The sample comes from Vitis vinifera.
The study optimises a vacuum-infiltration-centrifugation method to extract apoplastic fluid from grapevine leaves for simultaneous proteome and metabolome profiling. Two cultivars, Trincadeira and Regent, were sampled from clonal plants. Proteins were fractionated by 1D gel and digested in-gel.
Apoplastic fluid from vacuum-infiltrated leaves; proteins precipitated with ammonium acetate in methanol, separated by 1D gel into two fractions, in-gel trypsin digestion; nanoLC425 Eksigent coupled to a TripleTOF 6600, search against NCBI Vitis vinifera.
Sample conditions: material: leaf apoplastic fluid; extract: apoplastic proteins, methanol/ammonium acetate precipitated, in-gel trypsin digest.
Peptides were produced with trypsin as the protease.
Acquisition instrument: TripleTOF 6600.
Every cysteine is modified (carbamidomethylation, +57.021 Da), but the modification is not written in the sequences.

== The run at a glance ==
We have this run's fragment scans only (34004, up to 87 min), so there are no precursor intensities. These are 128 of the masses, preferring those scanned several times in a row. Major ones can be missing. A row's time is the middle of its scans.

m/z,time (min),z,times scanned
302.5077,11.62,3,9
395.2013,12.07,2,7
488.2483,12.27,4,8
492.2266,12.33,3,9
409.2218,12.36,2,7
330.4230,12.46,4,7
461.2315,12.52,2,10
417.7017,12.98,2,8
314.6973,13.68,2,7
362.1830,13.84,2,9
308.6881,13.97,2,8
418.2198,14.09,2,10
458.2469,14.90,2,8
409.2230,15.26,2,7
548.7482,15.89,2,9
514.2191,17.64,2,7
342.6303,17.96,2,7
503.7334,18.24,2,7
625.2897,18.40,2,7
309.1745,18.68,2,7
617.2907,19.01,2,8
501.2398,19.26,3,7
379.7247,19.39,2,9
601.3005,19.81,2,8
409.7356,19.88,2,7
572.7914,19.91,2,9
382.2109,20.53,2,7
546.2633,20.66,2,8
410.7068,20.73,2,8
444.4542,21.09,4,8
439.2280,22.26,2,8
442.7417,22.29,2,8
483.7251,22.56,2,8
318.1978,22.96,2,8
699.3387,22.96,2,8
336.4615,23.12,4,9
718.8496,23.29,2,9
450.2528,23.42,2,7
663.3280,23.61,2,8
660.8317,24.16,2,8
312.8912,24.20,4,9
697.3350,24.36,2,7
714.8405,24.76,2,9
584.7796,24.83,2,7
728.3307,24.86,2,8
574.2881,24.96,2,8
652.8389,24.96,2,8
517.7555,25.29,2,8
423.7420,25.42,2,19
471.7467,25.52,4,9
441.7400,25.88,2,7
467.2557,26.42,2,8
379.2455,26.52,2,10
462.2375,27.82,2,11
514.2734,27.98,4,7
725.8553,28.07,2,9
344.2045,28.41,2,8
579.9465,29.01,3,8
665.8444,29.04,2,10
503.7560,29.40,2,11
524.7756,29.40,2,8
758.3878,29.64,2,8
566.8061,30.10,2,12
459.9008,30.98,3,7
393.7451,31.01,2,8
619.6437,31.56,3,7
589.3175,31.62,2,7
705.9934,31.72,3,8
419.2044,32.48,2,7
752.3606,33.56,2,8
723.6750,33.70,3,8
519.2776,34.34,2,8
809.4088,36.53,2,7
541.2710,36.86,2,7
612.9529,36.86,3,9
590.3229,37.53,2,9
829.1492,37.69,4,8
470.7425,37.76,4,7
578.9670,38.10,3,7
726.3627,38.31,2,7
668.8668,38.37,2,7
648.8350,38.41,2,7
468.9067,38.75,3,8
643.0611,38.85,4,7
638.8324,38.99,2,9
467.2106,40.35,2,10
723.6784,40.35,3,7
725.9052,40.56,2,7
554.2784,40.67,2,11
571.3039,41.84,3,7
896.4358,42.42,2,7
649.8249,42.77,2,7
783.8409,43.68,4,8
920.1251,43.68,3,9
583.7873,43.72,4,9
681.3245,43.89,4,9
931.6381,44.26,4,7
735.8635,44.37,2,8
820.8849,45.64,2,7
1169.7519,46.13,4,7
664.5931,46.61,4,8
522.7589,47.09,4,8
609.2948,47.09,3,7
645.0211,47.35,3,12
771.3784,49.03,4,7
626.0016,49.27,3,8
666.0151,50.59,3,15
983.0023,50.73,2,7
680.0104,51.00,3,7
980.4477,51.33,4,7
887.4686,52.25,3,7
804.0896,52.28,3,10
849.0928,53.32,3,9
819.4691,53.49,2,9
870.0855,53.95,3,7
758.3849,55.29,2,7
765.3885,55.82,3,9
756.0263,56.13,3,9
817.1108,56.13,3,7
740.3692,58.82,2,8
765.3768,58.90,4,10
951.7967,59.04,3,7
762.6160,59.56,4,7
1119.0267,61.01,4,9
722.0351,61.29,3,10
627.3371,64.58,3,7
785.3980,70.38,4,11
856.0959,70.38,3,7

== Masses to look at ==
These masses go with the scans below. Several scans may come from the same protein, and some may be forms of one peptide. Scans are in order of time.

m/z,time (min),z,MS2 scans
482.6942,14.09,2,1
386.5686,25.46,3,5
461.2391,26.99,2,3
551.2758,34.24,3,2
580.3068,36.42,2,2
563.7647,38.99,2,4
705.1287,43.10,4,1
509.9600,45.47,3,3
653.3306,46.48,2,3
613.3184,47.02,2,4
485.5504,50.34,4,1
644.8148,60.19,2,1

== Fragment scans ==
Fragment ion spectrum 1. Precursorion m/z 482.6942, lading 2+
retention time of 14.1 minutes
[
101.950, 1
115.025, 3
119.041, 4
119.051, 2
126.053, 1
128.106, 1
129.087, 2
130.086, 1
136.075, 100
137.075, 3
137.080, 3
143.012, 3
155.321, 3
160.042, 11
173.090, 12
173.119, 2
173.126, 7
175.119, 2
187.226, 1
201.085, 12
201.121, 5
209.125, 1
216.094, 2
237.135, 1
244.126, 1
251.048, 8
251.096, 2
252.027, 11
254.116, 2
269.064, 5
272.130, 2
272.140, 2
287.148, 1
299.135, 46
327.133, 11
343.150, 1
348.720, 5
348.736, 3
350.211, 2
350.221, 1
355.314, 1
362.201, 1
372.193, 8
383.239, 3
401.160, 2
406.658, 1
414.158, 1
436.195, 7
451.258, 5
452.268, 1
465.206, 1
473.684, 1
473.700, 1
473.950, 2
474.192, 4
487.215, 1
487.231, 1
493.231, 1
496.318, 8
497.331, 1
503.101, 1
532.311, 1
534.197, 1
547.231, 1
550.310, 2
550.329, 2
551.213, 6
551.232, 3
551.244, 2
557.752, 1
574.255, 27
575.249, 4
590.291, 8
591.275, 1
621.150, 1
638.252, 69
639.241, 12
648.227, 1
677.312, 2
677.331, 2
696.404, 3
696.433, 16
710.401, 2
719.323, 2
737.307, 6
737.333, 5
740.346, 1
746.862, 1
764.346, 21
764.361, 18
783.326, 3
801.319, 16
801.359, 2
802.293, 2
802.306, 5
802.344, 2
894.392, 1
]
Possible peptides:
1. YYSDM[+15.9949]NR (0.75)
Peaks accounted for: 175.12 is y1, 436.20 is y3, 551.23 is y4, 638.25 is y5, 801.32 is y6, 401.16 is y6^2, 327.13 is b2, 414.16 is b3, 272.14 is y2-NH3, 372.19 is y3-CH4SO, 487.23 is y4-CH4SO, 534.20 is y4-NH3, 574.26 is y5-CH4SO, 299.14 is a2, 473.68 is precursor-H2O^2, 136.08 is immonium Y, 137.08 is immonium Y+i, 137.08 is immonium Y+i, 575.25 is y5-CH4SO+i
Probably co-isolated: AESSPMNTK, 2+, precursor 482.72. Ions: 201.09 is b2, 362.20 is y3, 590.29 is y5, 677.33 is y6, 764.36 is y7

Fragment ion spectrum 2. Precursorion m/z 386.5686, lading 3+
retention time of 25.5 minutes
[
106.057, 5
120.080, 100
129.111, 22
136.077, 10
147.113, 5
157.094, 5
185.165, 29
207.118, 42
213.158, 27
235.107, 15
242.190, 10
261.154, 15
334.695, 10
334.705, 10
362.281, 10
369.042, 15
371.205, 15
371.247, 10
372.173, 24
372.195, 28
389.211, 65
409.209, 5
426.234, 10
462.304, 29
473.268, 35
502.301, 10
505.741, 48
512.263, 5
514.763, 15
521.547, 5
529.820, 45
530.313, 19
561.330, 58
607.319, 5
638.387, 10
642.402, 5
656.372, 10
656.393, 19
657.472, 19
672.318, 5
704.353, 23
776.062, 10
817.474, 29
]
Possible peptides:
1. VLKLDSIQGGK (0.99)
Peaks accounted for: 147.11 is y1, 261.15 is y3, 389.21 is y4, 704.35 is y7, 473.27 is y9^2, 213.16 is b2, 656.39 is b6, 371.21 is y4-H2O, 638.39 is b6-H2O, 185.17 is a2

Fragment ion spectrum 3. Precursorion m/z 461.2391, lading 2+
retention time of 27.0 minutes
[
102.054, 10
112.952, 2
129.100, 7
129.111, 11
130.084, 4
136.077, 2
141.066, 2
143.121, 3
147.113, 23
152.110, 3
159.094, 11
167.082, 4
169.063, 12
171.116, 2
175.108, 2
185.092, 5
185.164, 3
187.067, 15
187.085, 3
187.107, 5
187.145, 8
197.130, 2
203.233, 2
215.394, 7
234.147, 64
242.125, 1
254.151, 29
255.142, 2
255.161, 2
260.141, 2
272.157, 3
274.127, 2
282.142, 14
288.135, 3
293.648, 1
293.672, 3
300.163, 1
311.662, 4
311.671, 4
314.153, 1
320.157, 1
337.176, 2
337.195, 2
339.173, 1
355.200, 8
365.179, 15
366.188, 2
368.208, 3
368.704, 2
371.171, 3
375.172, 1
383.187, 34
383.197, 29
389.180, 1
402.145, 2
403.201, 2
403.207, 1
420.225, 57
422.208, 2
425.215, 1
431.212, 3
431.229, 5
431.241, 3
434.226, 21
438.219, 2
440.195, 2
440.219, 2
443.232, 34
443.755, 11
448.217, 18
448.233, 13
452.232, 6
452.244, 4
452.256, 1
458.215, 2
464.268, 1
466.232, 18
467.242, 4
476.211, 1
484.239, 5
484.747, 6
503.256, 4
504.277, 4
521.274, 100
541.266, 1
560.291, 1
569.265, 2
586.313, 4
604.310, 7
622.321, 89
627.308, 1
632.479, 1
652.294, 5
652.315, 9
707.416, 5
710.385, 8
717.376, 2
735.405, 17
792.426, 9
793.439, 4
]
Possible peptides:
1. EGLTTWSK (0.99)
Peaks accounted for: 147.11 is y1, 234.15 is y2, 420.23 is y3, 521.27 is y4, 622.32 is y5, 311.66 is y5^2, 735.41 is y6, 368.21 is y6^2, 792.43 is y7, 129.10 is y1-H2O, 130.08 is y1-NH3, 403.20 is y3-NH3, 503.26 is y4-H2O, 604.31 is y5-H2O, 169.06 is b2-H2O, 282.14 is b3-H2O, 383.20 is b4-H2O, 484.24 is b5-H2O, 102.05 is a1, 272.16 is a3, 452.23 is precursor-H2O^2, 143.12 is internal-GL-CO, 171.12 is internal-GL, 260.14 is internal-TW-CO, 288.14 is internal-TW, 371.17 is internal-TTW-H2O, 375.17 is internal-TWS, 389.18 is internal-TTW, 476.21 is internal-TTWS, 159.09 is immonium W, 368.70 is y6^2+i, 793.44 is y7+i

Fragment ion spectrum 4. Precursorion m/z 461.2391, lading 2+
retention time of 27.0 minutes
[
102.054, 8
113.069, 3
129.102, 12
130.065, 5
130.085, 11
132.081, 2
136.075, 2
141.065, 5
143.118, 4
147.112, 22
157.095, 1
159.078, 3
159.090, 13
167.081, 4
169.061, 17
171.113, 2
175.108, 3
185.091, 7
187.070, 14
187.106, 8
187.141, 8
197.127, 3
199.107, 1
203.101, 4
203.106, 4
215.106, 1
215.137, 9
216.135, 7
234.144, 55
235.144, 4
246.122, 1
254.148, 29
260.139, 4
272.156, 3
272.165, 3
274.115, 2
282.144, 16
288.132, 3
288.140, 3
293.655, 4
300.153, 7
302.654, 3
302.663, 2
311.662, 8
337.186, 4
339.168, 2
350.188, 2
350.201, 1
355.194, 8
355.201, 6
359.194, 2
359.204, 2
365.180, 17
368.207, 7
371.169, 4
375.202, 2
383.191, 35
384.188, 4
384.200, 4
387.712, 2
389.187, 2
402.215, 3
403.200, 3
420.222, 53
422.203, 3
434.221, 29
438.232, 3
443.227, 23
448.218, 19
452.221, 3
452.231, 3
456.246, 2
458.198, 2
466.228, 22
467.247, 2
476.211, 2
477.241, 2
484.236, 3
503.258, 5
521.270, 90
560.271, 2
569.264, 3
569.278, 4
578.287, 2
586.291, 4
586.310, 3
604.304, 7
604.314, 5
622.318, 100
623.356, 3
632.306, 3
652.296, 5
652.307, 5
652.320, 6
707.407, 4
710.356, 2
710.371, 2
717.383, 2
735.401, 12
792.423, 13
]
Same precursor as scan 3 and at about the same time. Recurring here: scan 3's y2, y3, y4, y5, y5^2, y6, y6^2 and y7.
Possible peptides:
1. EGLTTWSK (0.99)
Peaks accounted for: 147.11 is y1, 234.14 is y2, 420.22 is y3, 521.27 is y4, 622.32 is y5, 311.66 is y5^2, 735.40 is y6, 368.21 is y6^2, 792.42 is y7, 187.07 is b2, 300.15 is b3, 129.10 is y1-H2O, 130.09 is y1-NH3, 216.14 is y2-H2O, 402.22 is y3-H2O, 403.20 is y3-NH3, 503.26 is y4-H2O, 604.30 is y5-H2O, 302.65 is y5-H2O^2, 387.71 is y7-H2O^2, 169.06 is b2-H2O, 282.14 is b3-H2O, 383.19 is b4-H2O, 484.24 is b5-H2O, 102.05 is a1, 159.08 is a2, 272.16 is a3, 452.23 is precursor-H2O^2, 143.12 is internal-GL-CO, 171.11 is internal-GL, 175.11 is internal-TT-CO, 185.09 is internal-TT-H2O, 187.14 is internal-LT-CO, 197.13 is internal-LT-H2O, 203.10 is internal-TT, 215.14 is internal-LT, 246.12 is internal-WS-CO, 260.14 is internal-TW-CO, 274.12 is internal-WS, 288.13 is internal-TW, 371.17 is internal-TTW-H2O, 389.19 is internal-TTW, 476.21 is internal-TTWS, 159.09 is immonium W, 235.14 is y2+i, 384.19 is b4-H2O+i, 384.20 is b4-H2O+i

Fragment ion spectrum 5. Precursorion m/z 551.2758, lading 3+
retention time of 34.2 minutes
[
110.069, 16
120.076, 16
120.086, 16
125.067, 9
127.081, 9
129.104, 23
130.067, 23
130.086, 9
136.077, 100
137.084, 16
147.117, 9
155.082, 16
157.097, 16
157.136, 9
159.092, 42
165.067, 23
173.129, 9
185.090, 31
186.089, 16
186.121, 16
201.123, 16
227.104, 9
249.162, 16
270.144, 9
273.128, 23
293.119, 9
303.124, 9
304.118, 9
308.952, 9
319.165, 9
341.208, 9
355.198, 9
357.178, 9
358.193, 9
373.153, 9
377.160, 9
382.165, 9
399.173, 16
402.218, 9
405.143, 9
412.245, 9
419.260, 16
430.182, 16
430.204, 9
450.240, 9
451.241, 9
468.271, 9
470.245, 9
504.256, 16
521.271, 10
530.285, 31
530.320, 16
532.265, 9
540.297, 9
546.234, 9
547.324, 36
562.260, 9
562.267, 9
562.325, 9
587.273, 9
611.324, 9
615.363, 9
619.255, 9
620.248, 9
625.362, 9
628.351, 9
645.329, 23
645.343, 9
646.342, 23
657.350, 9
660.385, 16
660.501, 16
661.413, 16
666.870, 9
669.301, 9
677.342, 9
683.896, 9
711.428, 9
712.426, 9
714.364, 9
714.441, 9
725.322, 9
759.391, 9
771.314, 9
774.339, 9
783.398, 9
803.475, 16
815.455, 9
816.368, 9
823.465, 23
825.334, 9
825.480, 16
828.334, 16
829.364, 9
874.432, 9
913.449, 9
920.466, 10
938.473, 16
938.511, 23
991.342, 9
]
Possible peptides:
1. GPM[+15.9949]QPWDYIQSGKK via the M+1 peak (0.90)
Peaks accounted for: 147.12 is y1, 419.26 is y4, 547.32 is y5, 660.39 is y6, 823.47 is y7, 412.25 is y7^2, 938.51 is y8, 611.32 is y10^2, 155.08 is b2, 430.18 is b4, 828.33 is b7, 129.10 is y1-H2O, 130.09 is y1-NH3, 201.12 is y4-H2O^2, 530.29 is y5-NH3, 920.47 is y8-H2O, 373.15 is internal-PM[+15.9949]Q, 399.17 is internal-PWD, 771.31 is internal-PM[+15.9949]QPWD, 136.08 is immonium Y, 159.09 is immonium W

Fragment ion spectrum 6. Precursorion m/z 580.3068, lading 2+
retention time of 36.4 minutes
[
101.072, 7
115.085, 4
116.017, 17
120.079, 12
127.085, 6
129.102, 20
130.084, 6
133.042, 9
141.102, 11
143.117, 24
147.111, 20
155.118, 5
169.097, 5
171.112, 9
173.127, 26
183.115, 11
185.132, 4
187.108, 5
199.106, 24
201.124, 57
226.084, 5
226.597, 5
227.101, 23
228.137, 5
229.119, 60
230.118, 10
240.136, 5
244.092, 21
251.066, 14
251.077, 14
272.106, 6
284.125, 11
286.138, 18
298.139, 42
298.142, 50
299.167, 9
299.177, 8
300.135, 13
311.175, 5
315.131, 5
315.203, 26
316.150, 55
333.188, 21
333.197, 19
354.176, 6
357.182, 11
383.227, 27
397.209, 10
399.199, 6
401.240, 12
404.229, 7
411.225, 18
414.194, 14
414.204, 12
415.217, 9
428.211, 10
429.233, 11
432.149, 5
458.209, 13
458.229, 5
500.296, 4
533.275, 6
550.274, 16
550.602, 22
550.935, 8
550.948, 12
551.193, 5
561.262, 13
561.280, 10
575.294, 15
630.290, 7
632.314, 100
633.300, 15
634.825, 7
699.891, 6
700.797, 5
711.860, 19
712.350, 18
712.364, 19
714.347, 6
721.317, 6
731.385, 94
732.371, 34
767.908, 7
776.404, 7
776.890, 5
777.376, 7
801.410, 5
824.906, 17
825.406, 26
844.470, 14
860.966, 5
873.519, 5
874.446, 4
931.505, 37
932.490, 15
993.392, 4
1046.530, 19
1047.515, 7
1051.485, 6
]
Possible peptides:
1. LDSIVGGNAWK (0.99)
Peaks accounted for: 147.11 is y1, 333.19 is y2, 404.23 is y3, 575.29 is y5, 632.31 is y6, 731.39 is y7, 844.47 is y8, 931.51 is y9, 1046.53 is y10, 229.12 is b2, 316.15 is b3, 429.23 is b4, 129.10 is y1-H2O, 130.08 is y1-NH3, 714.35 is y7-NH3, 298.14 is b3-H2O, 411.23 is b4-H2O, 201.12 is a2, 401.24 is a4, 300.14 is internal-GGNA, 415.22 is internal-DSIV, 230.12 is b2+i

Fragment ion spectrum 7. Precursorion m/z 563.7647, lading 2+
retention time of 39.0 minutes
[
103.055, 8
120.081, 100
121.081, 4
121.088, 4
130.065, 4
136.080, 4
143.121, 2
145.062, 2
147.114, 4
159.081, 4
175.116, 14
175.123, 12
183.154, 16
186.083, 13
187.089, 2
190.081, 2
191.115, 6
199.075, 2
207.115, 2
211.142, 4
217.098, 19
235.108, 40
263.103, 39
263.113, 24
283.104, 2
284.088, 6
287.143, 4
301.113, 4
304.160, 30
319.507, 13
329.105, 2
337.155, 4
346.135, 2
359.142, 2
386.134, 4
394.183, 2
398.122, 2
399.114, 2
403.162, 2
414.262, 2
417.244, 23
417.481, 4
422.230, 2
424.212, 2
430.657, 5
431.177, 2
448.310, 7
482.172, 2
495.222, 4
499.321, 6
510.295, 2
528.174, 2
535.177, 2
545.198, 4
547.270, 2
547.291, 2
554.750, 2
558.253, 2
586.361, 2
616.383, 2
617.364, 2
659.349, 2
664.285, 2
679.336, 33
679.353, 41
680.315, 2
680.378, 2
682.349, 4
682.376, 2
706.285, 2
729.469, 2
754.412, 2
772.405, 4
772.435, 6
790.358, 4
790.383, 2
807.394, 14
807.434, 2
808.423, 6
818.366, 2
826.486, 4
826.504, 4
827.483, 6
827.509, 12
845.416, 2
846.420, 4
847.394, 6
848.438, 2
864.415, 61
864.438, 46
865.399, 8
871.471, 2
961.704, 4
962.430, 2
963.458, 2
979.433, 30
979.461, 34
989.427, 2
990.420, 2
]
Possible peptides:
1. FDGQDFLER (0.95)
Peaks accounted for: 175.12 is y1, 304.16 is y2, 417.24 is y3, 679.34 is y5, 807.39 is y6, 864.42 is y7, 979.43 is y8, 263.10 is b2, 847.39 is y7-NH3, 545.20 is b5-H2O, 235.11 is a2, 554.75 is precursor-H2O^2, 186.08 is internal-GQ, 301.11 is internal-DGQ, 120.08 is immonium F, 121.09 is immonium F+i, 187.09 is internal-GQ+i

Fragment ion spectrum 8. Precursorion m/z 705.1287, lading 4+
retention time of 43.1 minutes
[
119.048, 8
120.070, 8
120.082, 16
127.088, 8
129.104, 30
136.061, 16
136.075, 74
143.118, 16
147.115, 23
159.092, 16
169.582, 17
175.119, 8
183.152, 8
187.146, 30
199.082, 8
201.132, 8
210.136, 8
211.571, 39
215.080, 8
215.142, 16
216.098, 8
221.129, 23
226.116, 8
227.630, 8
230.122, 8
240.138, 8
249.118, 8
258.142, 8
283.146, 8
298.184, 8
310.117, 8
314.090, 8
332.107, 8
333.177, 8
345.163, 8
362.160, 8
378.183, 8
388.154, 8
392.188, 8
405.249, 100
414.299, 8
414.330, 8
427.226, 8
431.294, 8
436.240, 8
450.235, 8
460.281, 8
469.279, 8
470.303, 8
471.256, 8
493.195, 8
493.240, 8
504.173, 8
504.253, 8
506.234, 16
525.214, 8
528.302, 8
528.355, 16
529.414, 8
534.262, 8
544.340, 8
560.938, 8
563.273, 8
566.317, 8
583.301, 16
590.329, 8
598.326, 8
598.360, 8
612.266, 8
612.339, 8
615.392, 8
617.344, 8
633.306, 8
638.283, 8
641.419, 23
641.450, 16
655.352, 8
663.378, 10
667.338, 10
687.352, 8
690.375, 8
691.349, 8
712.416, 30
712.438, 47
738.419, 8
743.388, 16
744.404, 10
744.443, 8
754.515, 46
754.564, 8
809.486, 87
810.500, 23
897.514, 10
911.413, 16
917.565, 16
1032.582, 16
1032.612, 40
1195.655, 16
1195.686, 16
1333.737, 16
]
Possible peptides:
1. NCIHEKEPLLVSTYPGGLPPALGVQK (0.90)
Peaks accounted for: 147.12 is y1, 544.34 is y5, 615.39 is y6, 712.44 is y7, 809.49 is y8, 405.25 is y8^2, 388.15 is b3, 525.21 is b4, 911.41 is b7, 1333.74 is b11, 667.34 is b11^2, 129.10 is y1-H2O, 258.14 is y2-NH3, 598.36 is y6-NH3, 690.38 is y14-H2O^2, 136.08 is immonium Y, 810.50 is y8+i

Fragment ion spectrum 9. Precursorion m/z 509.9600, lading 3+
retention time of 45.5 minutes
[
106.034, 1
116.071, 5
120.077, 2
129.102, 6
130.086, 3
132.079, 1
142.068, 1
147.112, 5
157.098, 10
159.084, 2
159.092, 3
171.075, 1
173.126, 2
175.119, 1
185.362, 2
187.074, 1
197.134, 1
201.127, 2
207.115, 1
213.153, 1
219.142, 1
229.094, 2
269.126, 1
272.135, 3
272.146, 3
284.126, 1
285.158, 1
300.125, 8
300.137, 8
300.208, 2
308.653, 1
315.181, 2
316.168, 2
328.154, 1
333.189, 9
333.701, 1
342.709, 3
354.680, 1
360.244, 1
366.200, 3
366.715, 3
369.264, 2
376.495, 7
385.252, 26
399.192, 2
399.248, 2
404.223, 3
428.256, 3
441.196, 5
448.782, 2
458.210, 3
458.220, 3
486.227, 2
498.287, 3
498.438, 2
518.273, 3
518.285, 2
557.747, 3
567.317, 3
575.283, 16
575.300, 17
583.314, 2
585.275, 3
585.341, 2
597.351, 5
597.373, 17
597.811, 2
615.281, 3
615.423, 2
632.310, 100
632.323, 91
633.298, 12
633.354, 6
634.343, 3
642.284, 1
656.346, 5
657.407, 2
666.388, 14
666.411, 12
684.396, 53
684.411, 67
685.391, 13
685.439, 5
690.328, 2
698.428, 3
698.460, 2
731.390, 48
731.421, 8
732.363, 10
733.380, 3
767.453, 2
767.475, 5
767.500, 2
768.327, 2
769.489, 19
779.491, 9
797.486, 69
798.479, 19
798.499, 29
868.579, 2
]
Relative to scan 6, this peptide measures about 368.26 Da heavier. Recurring here: scan 6's y1, y2, y3, y5, y6 and y7. Shifted by that mass: that scan's b2 to 597.37 (b5 here), b3 to 684.41 (b6 here), b4 to 797.49 (b7 here).
Possible peptides:
1. VLRLDSIVGGNAWK (0.99)
Peaks accounted for: 147.11 is y1, 333.19 is y2, 404.22 is y3, 518.27 is y4, 575.30 is y5, 632.31 is y6, 731.39 is y7, 366.20 is y7^2, 213.15 is b2, 369.26 is b3, 597.37 is b5, 684.41 is b6, 342.71 is b6^2, 797.49 is b7, 399.25 is b7^2, 448.78 is b8^2, 129.10 is y1-H2O, 130.09 is y1-NH3, 315.18 is y2-H2O, 316.17 is y2-NH3, 615.28 is y6-NH3, 666.39 is b6-H2O, 333.70 is b6-H2O^2, 779.49 is b7-H2O, 769.49 is a7, 157.10 is internal-VG, 173.13 is internal-SI-CO, 201.13 is internal-SI, 229.09 is internal-GGN, 300.13 is internal-GGNA, 159.09 is immonium W, 798.48 is b7+i, 798.50 is b7+i

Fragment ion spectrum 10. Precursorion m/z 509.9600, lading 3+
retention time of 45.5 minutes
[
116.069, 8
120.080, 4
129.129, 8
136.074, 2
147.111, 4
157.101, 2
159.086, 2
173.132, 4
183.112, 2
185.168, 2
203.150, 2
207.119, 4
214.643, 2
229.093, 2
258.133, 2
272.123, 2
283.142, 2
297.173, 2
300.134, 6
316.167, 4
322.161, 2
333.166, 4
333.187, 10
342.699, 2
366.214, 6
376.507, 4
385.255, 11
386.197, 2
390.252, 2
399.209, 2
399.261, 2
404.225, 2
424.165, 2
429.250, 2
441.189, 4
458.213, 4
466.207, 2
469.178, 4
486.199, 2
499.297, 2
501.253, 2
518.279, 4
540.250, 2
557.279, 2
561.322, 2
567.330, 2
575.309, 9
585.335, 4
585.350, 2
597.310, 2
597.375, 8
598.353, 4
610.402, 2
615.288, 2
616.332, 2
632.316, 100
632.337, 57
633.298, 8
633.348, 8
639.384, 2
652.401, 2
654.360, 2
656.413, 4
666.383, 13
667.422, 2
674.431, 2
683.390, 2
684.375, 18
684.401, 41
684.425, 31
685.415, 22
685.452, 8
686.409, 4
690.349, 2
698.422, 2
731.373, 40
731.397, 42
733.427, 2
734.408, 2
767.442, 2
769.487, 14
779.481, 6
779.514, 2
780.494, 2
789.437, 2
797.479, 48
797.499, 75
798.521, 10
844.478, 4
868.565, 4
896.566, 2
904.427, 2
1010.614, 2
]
Same precursor as scan 9 and at about the same time. Recurring here: scan 9's b7, y1, y2, y3, y4, y5, y6 and y7.
Possible peptides:
1. VLRLDSIVGGNAWK (0.99)
Peaks accounted for: 147.11 is y1, 333.19 is y2, 404.23 is y3, 518.28 is y4, 575.31 is y5, 632.32 is y6, 731.37 is y7, 844.48 is y8, 597.38 is b5, 684.40 is b6, 342.70 is b6^2, 797.48 is b7, 399.26 is b7^2, 896.57 is b8, 1010.61 is b10, 598.35 is b12^2, 316.17 is y2-NH3, 501.25 is y4-NH3, 615.29 is y6-NH3, 666.38 is b6-H2O, 779.48 is b7-H2O, 390.25 is b7-H2O^2, 185.17 is a2, 656.41 is a6, 769.49 is a7, 868.57 is a8, 157.10 is internal-VG, 229.09 is internal-GGN, 300.13 is internal-GGNA, 685.42 is b6+i, 686.41 is b6+2i, 780.49 is b7-H2O+i

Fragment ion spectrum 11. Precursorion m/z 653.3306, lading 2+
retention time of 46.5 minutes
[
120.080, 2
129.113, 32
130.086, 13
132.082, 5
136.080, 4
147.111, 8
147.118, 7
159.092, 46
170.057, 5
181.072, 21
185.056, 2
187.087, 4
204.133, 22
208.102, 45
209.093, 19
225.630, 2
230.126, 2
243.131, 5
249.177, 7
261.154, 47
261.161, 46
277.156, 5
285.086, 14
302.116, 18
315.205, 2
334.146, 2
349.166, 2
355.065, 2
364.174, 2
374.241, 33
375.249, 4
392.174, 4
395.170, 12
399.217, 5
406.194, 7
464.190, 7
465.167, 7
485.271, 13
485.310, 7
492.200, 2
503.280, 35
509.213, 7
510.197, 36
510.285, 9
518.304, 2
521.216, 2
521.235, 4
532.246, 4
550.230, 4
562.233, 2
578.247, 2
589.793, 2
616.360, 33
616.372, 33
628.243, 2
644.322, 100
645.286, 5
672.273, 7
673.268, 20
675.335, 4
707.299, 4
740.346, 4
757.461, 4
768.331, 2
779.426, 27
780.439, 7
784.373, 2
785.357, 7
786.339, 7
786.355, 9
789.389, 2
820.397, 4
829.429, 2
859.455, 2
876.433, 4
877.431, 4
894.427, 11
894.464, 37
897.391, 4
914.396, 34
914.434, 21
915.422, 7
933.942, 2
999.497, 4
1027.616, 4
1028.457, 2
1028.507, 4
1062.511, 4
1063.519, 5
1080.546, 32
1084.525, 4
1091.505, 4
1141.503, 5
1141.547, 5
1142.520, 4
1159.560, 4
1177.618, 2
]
Possible peptides:
1. QPWDYIEIGGK (0.99)
Peaks accounted for: 147.11 is y1, 204.13 is y2, 261.15 is y3, 374.24 is y4, 503.28 is y5, 616.37 is y6, 779.43 is y7, 894.46 is y8, 1080.55 is y9, 1177.62 is y10, 1159.56 is b10, 130.09 is y1-NH3, 485.27 is y5-H2O, 243.13 is y5-H2O^2, 876.43 is y8-H2O, 877.43 is y8-NH3, 1062.51 is y9-H2O, 1063.52 is y9-NH3, 532.25 is y9-NH3^2, 208.10 is b2-H2O, 209.09 is b2-NH3, 395.17 is b3-NH3, 509.21 is b4-H2O, 510.20 is b4-NH3, 672.27 is b5-H2O, 673.27 is b5-NH3, 785.36 is b6-H2O, 786.34 is b6-NH3, 914.40 is b7-H2O, 915.42 is b7-NH3, 1028.46 is b8-NH3, 1084.53 is b9-H2O, 1141.55 is b10-H2O, 1142.52 is b10-NH3, 644.32 is precursor-H2O^2, 277.16 is internal-YI, 302.12 is internal-WD, 406.19 is internal-YIE, 562.23 is internal-PWDY, 159.09 is immonium W, 375.25 is y4+i, 780.44 is y7+i

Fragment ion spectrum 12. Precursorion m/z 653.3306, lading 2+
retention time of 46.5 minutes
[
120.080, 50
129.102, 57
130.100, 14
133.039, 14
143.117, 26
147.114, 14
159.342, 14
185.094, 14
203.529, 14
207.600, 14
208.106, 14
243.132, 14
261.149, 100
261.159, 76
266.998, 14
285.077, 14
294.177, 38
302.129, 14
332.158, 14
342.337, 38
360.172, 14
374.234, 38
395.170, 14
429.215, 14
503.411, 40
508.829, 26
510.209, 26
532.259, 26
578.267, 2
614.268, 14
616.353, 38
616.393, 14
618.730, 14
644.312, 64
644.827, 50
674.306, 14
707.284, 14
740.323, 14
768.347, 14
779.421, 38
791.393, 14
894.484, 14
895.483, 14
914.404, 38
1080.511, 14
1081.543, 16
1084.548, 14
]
Same precursor as scan 11 and at about the same time. Recurring here: that scan's y1, y3, y4, y7 and y8.
Possible peptides:
1. QPWDYIEIGGK (0.99)
Peaks accounted for: 147.11 is y1, 261.16 is y3, 374.23 is y4, 616.35 is y6, 779.42 is y7, 894.48 is y8, 1080.51 is y9, 129.10 is y1-H2O, 243.13 is y5-H2O^2, 532.26 is y9-NH3^2, 208.11 is b2-H2O, 395.17 is b3-NH3, 510.21 is b4-NH3, 914.40 is b7-H2O, 1084.55 is b9-H2O, 644.31 is precursor-H2O^2, 644.83 is precursor-NH3^2, 895.48 is y8+i

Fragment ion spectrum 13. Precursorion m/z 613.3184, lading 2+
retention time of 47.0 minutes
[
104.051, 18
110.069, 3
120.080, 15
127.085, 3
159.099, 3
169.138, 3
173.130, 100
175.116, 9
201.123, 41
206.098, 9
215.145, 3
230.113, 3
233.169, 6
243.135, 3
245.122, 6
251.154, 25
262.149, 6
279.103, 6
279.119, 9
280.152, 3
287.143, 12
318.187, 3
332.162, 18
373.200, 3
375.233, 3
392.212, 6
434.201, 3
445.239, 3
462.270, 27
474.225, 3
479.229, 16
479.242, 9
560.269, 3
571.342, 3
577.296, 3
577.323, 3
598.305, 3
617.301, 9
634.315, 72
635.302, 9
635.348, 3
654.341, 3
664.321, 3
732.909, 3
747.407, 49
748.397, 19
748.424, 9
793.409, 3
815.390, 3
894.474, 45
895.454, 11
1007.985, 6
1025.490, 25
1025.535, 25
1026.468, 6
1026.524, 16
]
Possible peptides:
1. SIMFIGDSLSR (0.99)
Peaks accounted for: 175.12 is y1, 262.15 is y2, 375.23 is y3, 462.27 is y4, 577.30 is y5, 634.32 is y6, 747.41 is y7, 894.47 is y8, 1025.49 is y9, 201.12 is b2, 332.16 is b3, 479.23 is b4, 245.12 is y2-NH3, 445.24 is y4-NH3, 560.27 is y5-NH3, 280.15 is y5-H2O^2, 617.30 is y6-NH3, 173.13 is a2, 279.12 is internal-MF, 104.05 is immonium M, 120.08 is immonium F

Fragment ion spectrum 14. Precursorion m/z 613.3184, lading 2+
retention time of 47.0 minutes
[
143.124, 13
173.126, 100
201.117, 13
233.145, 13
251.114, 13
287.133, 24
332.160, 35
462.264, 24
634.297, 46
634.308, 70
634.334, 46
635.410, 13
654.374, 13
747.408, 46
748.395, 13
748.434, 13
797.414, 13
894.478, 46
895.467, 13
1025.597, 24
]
The same precursor as scan 13 and at about the same time. The peaks in common include that scan's b2, b3, y4, y6, y7 and y8.
Possible peptides:
1. SIMFIGDSLSR (0.99)
Peaks accounted for: 462.26 is y4, 634.31 is y6, 747.41 is y7, 894.48 is y8, 201.12 is b2, 332.16 is b3, 173.13 is a2, 895.47 is y8+i

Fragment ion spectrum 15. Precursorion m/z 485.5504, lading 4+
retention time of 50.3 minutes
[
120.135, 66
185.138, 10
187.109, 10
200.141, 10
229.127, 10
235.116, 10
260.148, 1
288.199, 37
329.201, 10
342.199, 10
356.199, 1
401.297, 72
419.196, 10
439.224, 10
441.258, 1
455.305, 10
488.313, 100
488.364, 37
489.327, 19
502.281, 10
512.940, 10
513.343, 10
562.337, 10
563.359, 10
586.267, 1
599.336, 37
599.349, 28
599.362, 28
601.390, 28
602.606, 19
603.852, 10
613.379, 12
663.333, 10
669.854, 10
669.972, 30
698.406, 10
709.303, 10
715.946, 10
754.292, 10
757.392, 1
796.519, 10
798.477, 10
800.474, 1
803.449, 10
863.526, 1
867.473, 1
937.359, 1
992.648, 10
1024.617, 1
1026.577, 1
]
Possible peptides:
1. MKKPVVLLDVTNLSLLR (0.99)
Peaks accounted for: 288.20 is y2, 401.30 is y3, 488.31 is y4, 601.39 is y5, 260.15 is b2, 796.52 is b7, 455.31 is b8^2, 1024.62 is b9, 342.20 is b9^3, 562.34 is b10^2, 698.41 is y6-NH3, 798.48 is y7-H2O, 603.85 is b11-H2O^2

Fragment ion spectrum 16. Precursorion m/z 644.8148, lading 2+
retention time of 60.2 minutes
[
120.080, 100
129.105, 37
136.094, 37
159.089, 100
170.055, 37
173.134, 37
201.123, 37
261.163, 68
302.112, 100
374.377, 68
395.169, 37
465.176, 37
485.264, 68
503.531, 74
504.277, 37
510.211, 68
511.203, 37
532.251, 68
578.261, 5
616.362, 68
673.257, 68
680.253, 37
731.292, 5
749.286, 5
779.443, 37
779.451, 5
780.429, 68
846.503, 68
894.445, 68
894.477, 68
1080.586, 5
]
Relative to scan 11, the neutral mass is about 17.03 Da lighter. Recurring here: that scan's y6, y7 and y8.
Possible peptides:
1. [-17.0265]-QPWDYIEIGGK (0.90)
Peaks accounted for: 261.16 is y3, 616.36 is y6, 779.44 is y7, 894.45 is y8, 395.17 is b3, 510.21 is b4, 673.26 is b5, 129.11 is y1-H2O, 485.26 is y5-H2O, 532.25 is y9-NH3^2, 302.11 is internal-WD, 465.18 is internal-WDY, 578.26 is internal-WDYI, 159.09 is immonium W

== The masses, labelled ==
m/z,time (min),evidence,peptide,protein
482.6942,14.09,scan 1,YYSDM[+15.9949]NR (uncertain),"a variant or close relative of Protein trichome birefringence-like 41 (A0A438FHI4), if the peptide is right"
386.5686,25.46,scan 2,VLKLDSIQGGK,Protein trichome birefringence-like 41 (A0A438FHI4)
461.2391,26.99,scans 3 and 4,EGLTTWSK,Protein trichome birefringence-like 41 (A0A438FHI4)
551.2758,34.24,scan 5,GPM[+15.9949]QPWDYIQSGKK via the M+1 peak,Protein trichome birefringence-like 41 (A0A438FHI4)
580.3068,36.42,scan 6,LDSIVGGNAWK,Protein trichome birefringence-like 41 (A0A438FHI4)
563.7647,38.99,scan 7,FDGQDFLER,Protein trichome birefringence-like 41 (A0A438FHI4)
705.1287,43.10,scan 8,NCIHEKEPLLVSTYPGGLPPALGVQK,a variant or close relative of Protein trichome birefringence-like 41 (A0A438FHI4)
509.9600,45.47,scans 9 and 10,VLRLDSIVGGNAWK,Protein trichome birefringence-like 41 (A0A438FHI4)
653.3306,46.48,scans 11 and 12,QPWDYIEIGGK,Protein trichome birefringence-like 41 (A0A438FHI4)
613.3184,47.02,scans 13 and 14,SIMFIGDSLSR,Protein trichome birefringence-like 41 (A0A438FHI4)
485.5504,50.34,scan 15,MKKPVVLLDVTNLSLLR,a variant or close relative of Protein trichome birefringence-like 41 (A0A438FHI4)
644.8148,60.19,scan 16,[-17.0265]-QPWDYIEIGGK,Protein trichome birefringence-like 41 (A0A438FHI4)

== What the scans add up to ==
- Scans 2, 3, 4, 5, 6, 7, 8, 9, 10, 11, 12, 13, 14, 15 and 16: 10 peptides of Protein trichome birefringence-like 41 (TBL41_3, A0A438FHI4) or of its close relatives. Scan 1 may belong here too.